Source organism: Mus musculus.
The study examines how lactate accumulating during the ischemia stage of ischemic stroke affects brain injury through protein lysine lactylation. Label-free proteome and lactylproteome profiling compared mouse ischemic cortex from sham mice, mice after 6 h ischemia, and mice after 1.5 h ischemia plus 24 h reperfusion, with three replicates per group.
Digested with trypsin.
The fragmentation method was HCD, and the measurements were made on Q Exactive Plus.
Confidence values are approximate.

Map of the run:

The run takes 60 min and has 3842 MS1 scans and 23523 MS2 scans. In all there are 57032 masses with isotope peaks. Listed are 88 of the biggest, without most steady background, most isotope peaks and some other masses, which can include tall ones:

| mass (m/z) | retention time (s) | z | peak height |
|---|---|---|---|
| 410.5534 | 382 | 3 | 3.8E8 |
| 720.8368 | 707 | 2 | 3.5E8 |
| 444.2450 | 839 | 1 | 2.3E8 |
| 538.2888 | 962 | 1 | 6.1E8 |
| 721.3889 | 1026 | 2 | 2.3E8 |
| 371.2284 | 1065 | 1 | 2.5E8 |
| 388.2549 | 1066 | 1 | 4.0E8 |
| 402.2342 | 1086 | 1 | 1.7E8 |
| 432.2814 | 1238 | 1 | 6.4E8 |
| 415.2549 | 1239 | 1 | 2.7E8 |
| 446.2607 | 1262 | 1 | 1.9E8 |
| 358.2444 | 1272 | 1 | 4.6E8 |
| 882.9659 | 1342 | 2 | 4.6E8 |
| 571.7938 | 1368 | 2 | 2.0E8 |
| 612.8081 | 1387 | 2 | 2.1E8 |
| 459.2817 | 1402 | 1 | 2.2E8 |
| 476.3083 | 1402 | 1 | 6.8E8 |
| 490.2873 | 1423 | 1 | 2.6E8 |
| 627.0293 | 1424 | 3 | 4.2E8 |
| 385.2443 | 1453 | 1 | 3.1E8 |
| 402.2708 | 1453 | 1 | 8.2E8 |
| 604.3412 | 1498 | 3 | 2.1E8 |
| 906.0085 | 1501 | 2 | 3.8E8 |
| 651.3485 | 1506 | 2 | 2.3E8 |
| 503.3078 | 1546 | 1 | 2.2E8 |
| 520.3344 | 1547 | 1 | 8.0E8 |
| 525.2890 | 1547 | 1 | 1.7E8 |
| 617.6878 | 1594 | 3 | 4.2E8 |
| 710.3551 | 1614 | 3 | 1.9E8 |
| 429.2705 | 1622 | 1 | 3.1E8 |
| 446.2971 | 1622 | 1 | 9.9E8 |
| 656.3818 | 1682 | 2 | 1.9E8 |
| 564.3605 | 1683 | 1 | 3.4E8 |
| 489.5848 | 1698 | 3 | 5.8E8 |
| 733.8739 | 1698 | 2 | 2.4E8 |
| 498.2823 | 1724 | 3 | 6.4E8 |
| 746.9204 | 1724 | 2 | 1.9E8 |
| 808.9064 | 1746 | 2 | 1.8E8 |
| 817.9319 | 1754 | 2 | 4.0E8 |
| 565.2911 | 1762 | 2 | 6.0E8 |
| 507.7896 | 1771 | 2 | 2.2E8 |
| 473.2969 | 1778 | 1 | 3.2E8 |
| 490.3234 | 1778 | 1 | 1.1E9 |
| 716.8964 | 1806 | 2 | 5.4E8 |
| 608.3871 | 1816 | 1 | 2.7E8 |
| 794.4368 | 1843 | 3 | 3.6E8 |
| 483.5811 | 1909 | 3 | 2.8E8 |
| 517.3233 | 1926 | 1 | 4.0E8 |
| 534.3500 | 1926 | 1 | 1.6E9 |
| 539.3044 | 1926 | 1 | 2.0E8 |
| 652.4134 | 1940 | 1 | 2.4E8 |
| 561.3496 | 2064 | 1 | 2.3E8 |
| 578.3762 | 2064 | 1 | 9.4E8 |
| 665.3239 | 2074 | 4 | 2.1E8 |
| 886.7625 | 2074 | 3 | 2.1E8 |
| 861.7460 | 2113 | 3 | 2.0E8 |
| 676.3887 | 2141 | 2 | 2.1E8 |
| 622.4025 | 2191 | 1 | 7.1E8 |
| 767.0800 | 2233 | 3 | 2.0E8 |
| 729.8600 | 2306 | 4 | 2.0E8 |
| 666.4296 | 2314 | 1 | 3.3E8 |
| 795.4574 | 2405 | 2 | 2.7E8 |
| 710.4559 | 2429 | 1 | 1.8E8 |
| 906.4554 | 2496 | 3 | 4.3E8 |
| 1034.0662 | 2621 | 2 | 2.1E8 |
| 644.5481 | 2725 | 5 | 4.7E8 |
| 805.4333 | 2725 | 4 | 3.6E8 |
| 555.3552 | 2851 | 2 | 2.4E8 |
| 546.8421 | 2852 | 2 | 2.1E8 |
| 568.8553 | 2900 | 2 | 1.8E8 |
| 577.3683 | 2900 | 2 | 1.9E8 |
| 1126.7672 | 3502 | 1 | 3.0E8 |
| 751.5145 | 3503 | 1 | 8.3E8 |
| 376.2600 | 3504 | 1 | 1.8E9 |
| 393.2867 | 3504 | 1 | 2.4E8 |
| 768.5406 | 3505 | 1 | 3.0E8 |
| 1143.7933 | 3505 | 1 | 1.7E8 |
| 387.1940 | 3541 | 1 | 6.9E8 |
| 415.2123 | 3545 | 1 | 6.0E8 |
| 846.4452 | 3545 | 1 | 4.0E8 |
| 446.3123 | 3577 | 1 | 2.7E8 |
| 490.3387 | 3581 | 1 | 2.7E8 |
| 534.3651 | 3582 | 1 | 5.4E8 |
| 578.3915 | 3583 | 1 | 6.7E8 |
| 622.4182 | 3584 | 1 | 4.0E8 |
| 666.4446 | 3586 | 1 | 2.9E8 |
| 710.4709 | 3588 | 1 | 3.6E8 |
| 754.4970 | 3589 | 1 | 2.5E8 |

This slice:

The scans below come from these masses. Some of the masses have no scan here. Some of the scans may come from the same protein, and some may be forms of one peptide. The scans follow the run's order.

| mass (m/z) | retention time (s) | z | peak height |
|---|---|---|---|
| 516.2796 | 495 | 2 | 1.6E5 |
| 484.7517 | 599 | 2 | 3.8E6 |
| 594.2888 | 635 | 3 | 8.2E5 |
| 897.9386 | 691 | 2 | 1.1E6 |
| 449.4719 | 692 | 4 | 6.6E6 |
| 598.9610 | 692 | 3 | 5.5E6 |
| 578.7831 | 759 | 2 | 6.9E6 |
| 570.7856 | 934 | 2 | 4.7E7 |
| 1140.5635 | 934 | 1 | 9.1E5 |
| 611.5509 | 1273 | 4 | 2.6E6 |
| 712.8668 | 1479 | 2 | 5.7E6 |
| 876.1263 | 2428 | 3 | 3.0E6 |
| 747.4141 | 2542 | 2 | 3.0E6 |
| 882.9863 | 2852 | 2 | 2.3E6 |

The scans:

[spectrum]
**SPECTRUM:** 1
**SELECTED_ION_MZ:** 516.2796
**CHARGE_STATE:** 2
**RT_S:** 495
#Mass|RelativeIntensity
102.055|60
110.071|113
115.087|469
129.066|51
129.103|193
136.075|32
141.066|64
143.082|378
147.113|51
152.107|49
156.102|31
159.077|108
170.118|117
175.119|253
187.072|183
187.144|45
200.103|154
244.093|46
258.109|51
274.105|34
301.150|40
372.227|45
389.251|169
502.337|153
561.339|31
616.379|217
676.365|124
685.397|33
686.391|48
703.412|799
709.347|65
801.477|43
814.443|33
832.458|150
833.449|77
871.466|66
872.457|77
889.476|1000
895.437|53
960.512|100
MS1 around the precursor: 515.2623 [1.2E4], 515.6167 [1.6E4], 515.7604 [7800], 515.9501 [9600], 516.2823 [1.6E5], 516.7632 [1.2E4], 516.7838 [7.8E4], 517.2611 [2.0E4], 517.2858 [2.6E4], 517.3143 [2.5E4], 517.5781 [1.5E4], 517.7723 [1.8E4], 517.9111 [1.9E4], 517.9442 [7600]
Possible sequences:
#1 AAGESNLK(hib)R - 0.90
Fragment matches:
imm E	102.055
a2	115.087
AG internal	129.066
b2	143.082
GE-CO internal	159.077
y1	175.119
GE internal	187.072
b3	200.103
AGE internal	258.109
GES internal	274.105
y2-NH3	372.227
y2	389.251
y3	502.337
y4	616.379
y5-H2O	685.397
y5-NH3	686.391
y5	703.412
y6-H2O	814.443
y6	832.458
y7-H2O	871.466
y7-NH3	872.457
y7	889.476
y8	960.512

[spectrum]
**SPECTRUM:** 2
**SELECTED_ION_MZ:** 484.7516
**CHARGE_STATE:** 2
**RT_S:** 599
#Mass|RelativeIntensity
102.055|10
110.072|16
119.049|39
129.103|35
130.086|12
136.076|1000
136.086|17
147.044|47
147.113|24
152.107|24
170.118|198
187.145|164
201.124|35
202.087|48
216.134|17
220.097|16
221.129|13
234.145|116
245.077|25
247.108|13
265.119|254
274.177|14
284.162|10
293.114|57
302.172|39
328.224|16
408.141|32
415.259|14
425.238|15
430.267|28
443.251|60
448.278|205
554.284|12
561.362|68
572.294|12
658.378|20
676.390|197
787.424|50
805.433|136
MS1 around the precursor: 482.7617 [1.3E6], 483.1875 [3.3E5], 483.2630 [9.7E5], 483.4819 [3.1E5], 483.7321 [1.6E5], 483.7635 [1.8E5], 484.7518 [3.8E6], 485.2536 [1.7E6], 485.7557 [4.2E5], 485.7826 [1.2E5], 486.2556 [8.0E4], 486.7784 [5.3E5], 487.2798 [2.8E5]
Possible sequences:
#1 YEDIK(hib)SK - 0.90
Fragment matches:
imm E	102.055
y1-H2O	129.103
y1-NH3	130.086
imm Y	136.076
y1	147.113
y2-H2O	216.134
y2	234.145
ED internal	245.077
a2	265.119
K(hib)S-CO internal	274.177
K(hib)S-H2O internal	284.162
b2	293.114
K(hib)S internal	302.172
IK(hib) internal	328.224
b3	408.141
IK(hib)S internal	415.259
y3-H2O	430.267
DIK(hib) internal	443.251
y3	448.278
y4	561.362
EDIK(hib) internal	572.294
y5-H2O	658.378
y5	676.390
y6-H2O	787.424
y6	805.433

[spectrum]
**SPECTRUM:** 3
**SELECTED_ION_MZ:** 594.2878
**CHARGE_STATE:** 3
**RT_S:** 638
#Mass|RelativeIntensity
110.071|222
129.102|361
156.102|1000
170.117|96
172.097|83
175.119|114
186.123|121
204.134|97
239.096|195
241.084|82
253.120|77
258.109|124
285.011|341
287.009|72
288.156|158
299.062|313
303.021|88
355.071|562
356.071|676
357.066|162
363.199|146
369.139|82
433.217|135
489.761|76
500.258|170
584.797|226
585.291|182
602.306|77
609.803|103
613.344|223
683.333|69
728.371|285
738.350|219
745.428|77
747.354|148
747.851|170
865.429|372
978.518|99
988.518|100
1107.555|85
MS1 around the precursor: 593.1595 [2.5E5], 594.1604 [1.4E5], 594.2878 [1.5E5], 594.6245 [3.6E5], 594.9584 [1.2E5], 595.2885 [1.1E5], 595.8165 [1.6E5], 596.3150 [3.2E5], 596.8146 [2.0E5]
Possible sequences:
#1 SK(lac)EEQELHDIHSTR - 0.90
Fragment matches:
imm H	110.071
y1	175.119
b2	288.156
y3	363.199
y7 2+	433.217
y8 2+	489.761
y4	500.258
y10-NH3 2+	609.803
y5	613.344
y6	728.371
y12-H2O 2+	738.350
y12 2+	747.354
y12 2+ iso1	747.851
y7	865.429
y8	978.518
y9	1107.555

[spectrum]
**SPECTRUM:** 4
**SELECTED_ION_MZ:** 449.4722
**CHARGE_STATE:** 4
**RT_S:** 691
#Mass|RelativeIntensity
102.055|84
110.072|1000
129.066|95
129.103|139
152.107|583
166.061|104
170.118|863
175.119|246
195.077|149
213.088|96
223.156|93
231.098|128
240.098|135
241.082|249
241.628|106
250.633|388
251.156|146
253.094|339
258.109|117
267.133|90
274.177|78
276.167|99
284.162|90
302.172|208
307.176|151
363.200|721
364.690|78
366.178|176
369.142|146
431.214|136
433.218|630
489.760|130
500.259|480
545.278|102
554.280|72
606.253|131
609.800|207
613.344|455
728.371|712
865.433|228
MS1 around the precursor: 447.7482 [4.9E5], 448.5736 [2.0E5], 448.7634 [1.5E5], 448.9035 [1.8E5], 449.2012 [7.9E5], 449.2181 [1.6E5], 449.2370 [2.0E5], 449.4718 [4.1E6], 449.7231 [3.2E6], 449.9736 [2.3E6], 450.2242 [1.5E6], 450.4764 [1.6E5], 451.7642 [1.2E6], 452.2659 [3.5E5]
Against scan 3, this peptide measures about 14.02 Da heavier. The peaks in common include scan 3's y1, y3, y4, y5, y6, y7, y7 2+ and y8 2+. Shifted by that mass: scan 3's b2 to 302.172.
Possible sequences:
#1 SK(hib)EEQELHDIHSTR - 0.90
Fragment matches:
imm E	102.055
imm H	110.072
y1	175.119
EQ-H2O internal	240.098
y4-H2O 2+	241.628
y4 2+	250.633
HD internal	253.094
EQ internal	258.109
a2	274.177
y2	276.167
b2-H2O	284.162
b2	302.172
y5 2+	307.176
y3	363.200
y6 2+	364.690
LHD internal	366.178
b3	431.214
y7 2+	433.218
y8 2+	489.760
y4	500.259
y9-H2O 2+	545.278
y9 2+	554.280
y10-NH3 2+	609.800
y5	613.344
y6	728.371
y7	865.433

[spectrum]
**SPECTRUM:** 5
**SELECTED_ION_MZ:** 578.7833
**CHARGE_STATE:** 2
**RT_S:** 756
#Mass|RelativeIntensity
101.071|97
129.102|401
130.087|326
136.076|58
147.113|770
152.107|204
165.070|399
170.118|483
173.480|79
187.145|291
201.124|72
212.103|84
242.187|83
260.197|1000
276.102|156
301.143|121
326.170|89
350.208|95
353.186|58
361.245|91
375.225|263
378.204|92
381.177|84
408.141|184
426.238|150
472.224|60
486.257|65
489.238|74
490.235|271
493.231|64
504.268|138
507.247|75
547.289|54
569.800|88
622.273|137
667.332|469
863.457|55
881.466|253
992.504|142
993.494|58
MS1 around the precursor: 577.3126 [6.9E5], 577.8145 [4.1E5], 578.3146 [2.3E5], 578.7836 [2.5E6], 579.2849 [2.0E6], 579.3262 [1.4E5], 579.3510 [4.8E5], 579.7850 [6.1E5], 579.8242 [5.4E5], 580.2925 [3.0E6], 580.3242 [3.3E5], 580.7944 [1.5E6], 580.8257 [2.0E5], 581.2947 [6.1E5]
Possible sequences:
#1 M(ox)QK(hib)YEDIK - 0.90
Fragment matches:
imm Q	101.071
y1-H2O	129.102
y1-NH3	130.087
imm Y	136.076
y1	147.113
b2-CH4SO	212.103
y2-H2O	242.187
y2	260.197
b2	276.102
K(hib)Y-CO internal	350.208
y3	375.225
K(hib)Y internal	378.204
YED internal	408.141
b3-CH4SO	426.238
b3-H2O	472.224
y4-H2O	486.257
K(hib)YE-H2O internal	489.238
b3	490.235
y4	504.268
K(hib)YE internal	507.247
K(hib)YED internal	622.273
y5	667.332
y6-H2O	863.457
y6	881.466
y7-NH3	992.504

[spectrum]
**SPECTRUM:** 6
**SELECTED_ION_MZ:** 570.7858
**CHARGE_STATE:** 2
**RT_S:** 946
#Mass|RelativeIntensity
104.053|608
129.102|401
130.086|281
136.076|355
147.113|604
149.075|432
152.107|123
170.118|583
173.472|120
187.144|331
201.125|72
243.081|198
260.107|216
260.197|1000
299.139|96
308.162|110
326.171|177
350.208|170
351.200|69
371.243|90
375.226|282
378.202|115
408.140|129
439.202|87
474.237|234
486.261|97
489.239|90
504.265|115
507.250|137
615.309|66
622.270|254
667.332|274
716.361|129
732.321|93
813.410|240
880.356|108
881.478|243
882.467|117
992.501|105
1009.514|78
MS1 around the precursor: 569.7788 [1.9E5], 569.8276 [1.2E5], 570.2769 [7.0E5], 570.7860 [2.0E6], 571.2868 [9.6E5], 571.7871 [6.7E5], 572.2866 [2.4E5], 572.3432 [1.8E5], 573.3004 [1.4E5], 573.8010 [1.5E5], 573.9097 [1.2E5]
Against scan 5, this peptide measures about 16.00 Da lighter. Shared peaks include scan 5's y1, y2, y3, y4, y5 and y6. Moved by the same mass: that scan's b2 to 260.107, b3 to 474.237.
Possible sequences:
#1 MQK(hib)YEDIK - 0.90
Fragment matches:
imm M	104.053
y1-H2O	129.102
y1-NH3	130.086
imm Y	136.076
y1	147.113
b2-NH3	243.081
b2	260.107
y2	260.197
K(hib)Y-CO internal	350.208
y3	375.226
K(hib)Y internal	378.202
YED internal	408.140
b3	474.237
y4-H2O	486.261
y4	504.265
K(hib)YED internal	622.270
y5	667.332
y6	881.478
y7-NH3	992.501
y7	1009.514

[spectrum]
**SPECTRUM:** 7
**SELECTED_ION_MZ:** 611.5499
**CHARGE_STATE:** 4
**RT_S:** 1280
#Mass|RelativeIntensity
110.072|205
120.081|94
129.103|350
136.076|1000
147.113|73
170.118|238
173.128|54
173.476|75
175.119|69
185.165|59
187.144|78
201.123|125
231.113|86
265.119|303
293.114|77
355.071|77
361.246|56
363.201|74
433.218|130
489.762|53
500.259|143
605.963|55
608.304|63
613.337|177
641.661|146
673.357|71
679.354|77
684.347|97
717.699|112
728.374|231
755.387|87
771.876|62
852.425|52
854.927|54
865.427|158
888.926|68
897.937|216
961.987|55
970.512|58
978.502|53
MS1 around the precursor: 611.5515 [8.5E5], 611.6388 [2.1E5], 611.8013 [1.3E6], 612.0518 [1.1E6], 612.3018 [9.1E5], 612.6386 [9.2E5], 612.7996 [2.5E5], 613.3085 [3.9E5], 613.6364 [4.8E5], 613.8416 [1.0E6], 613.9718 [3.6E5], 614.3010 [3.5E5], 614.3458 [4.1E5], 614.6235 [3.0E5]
Against scan 4, the neutral mass is about 648.31 Da heavier. Recurring here: that scan's y1, y3, y4, y5, y6, y7, y7 2+ and y8 2+.
Possible sequences:
#1 YEDIKSK(hib)EEQELHDIHSTR - 0.65
#2 YEDIK(hib)SKEEQELHDIHSTR - 0.20
#3 other - 0.15
Fragment matches (first sequence):
imm H	110.072
imm Y	136.076
y1	175.119
a2	265.119
b2	293.114
y3	363.201
y7 2+	433.218
y8 2+	489.762
y4	500.259
y5	613.337
y15 3+	641.661
y16 3+	679.354
y17 3+	717.699
y6	728.374
y7	865.427
y14-H2O 2+	888.926
y14 2+	897.937
y15 2+	961.987
y8	978.502

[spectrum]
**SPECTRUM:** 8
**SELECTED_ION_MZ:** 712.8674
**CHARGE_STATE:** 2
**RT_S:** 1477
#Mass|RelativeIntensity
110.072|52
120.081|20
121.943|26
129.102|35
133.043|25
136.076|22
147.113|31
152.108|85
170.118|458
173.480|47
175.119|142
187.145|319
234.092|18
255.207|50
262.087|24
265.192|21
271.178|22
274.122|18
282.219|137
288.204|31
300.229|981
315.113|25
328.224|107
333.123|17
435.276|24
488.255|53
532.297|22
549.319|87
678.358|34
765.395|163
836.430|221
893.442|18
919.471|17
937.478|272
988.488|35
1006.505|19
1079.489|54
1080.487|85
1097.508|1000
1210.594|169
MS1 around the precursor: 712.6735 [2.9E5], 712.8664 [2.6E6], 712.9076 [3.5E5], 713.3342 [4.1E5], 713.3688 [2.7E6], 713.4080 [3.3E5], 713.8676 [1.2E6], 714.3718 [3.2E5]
Possible sequences:
#1 K(hib)IC(cam)TASENFLR - 0.90
Fragment matches:
imm F	120.081
imm C(cam)	133.043
y1	175.119
a1	187.145
C(cam)T-CO internal	234.092
C(cam)T internal	262.087
y2-NH3	271.178
IC(cam) internal	274.122
y2	288.204
a2	300.229
C(cam)TA-H2O internal	315.113
b2	328.224
C(cam)TA internal	333.123
y3	435.276
b3	488.255
y4	549.319
y5	678.358
y6	765.395
y7	836.430
y8-H2O	919.471
y8	937.478
y9-H2O	1079.489
y9-NH3	1080.487
y9	1097.508
y10	1210.594

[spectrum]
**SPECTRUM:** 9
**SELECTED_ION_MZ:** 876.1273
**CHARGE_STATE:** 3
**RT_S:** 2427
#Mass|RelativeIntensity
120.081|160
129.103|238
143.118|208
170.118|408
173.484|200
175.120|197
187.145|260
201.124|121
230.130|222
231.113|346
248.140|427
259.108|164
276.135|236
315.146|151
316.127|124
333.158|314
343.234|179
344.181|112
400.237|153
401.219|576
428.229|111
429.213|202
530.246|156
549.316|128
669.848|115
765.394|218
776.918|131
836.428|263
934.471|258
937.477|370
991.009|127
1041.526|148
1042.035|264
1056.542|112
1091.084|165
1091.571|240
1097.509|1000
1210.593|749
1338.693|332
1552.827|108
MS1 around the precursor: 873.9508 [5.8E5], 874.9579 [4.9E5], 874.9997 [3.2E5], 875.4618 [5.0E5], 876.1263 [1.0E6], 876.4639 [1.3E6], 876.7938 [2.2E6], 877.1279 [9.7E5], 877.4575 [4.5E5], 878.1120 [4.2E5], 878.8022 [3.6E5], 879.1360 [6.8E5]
Compared with scan 8, the neutral mass is about 1201.64 Da heavier. Shared peaks include that scan's y1, y4, y6, y7, y8, y9 and y10.
Possible sequences:
#1 QFGIVTIGEEK(hib)KIC(cam)TASENFLR - 0.90
Fragment matches:
imm F	120.081
y1	175.120
VT internal	201.124
a2	248.140
b2-NH3	259.108
b2	276.135
b3-H2O	315.146
b3-NH3	316.127
b3	333.158
K(hib)K internal	343.234
EK(hib) internal	344.181
b4-H2O	428.229
b4-NH3	429.213
GEEK(hib) internal	530.246
y4	549.316
y11 2+	669.848
y6	765.394
y12 2+	776.918
y7	836.428
y15 2+	934.471
y8	937.477
y16 2+	991.009
y17 2+	1041.526
y17 2+ iso1	1042.035
b10-H2O	1056.542
y9	1097.509
y10	1210.593
y11	1338.693
y12	1552.827

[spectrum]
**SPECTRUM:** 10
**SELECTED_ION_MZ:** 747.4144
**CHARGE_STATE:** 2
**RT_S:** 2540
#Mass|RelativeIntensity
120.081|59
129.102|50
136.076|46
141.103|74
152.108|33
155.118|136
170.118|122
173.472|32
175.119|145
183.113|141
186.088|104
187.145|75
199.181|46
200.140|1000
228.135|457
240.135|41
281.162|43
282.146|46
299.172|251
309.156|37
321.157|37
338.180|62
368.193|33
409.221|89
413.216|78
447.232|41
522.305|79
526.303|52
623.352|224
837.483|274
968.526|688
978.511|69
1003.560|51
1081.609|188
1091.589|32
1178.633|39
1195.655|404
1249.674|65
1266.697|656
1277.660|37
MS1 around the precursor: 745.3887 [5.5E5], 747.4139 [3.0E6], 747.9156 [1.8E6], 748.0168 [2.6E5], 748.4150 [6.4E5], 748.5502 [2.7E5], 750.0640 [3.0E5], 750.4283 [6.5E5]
Possible sequences:
#1 NIANIMK(hib)TLAYR - 0.90
Fragment matches:
imm Y	136.076
y1	175.119
AN internal	186.088
a2	200.140
b2	228.135
b3-H2O	281.162
b3-NH3	282.146
b3	299.172
y2-NH3	321.157
y2	338.180
y3	409.221
b4	413.216
y4	522.305
b5	526.303
y5	623.352
y6	837.483
y7	968.526
y8	1081.609
y9-NH3	1178.633
y9	1195.655
y10-NH3	1249.674
y10	1266.697

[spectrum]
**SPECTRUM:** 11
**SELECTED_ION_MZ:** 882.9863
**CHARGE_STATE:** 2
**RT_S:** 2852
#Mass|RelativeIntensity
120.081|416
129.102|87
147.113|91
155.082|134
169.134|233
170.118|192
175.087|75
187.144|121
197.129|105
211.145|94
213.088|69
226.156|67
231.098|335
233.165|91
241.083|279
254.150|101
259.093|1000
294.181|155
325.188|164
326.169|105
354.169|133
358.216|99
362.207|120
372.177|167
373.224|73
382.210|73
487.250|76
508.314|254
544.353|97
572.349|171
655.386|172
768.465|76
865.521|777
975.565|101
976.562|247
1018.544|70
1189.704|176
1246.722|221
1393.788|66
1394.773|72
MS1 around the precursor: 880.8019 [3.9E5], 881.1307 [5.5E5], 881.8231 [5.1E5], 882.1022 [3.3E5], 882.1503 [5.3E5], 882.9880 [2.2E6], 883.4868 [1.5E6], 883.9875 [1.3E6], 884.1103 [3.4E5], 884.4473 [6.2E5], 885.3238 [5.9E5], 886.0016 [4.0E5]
Possible sequences:
#1 EEIFGPVQPLFK(hib)FK - 0.90
Fragment matches:
imm F	120.081
y1-H2O	129.102
y1	147.113
GP internal	155.082
PV-CO internal	169.134
PV internal	197.129
PL internal	211.145
a2	231.098
b2-H2O	241.083
GPV internal	254.150
b2	259.093
y2	294.181
PVQ internal	325.188
b3-H2O	354.169
PLF internal	358.216
FK(hib) internal	362.207
b3	372.177
GPVQ internal	382.210
y3	508.314
PLFK(hib) internal	572.349
y4	655.386
y5	768.465
y6	865.521
y9	1189.704
y10	1246.722
y11	1393.788

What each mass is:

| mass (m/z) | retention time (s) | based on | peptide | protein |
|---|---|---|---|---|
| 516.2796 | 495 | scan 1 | AAGESNLK(hib)R | Aldh1b1 |
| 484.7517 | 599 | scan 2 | YEDIK(hib)SK | Gpm6a |
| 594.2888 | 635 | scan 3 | SK(lac)EEQELHDIHSTR | Gpm6a |
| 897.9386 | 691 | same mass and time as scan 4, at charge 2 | SK(hib)EEQELHDIHSTR | Gpm6a |
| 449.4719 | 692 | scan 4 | SK(hib)EEQELHDIHSTR | Gpm6a |
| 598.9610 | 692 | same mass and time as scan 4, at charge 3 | SK(hib)EEQELHDIHSTR | Gpm6a |
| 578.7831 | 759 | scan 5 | M(ox)QK(hib)YEDIK | Gpm6a |
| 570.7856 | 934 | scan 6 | MQK(hib)YEDIK | Gpm6a |
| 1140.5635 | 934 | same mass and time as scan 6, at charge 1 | MQK(hib)YEDIK | Gpm6a |
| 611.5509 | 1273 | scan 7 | YEDIKSK(hib)EEQELHDIHSTR (site uncertain) | Gpm6a |
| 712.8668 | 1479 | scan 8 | K(hib)IC(cam)TASENFLR | Gpm6a |
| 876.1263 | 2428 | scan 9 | QFGIVTIGEEK(hib)KIC(cam)TASENFLR | Gpm6a |
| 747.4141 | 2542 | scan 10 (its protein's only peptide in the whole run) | NIANIMK(hib)TLAYR | Eri3 (rests on one peptide) |
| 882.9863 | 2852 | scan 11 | EEIFGPVQPLFK(hib)FK | Aldh1b1 |

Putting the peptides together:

- Scans 1 and 11: 2 peptides of Aldehyde dehydrogenase X, mitochondrial (Aldh1b1, Q9CZS1). These scans cover residues 275-283 and 417-430 of its 519 residues.
- Scans 2, 3, 4, 5, 6, 7, 8 and 9: 6 peptides of Neuronal membrane glycoprotein M6-a (Gpm6a, P35802). These scans cover residues 179-200 and 248-269 of its 278 residues.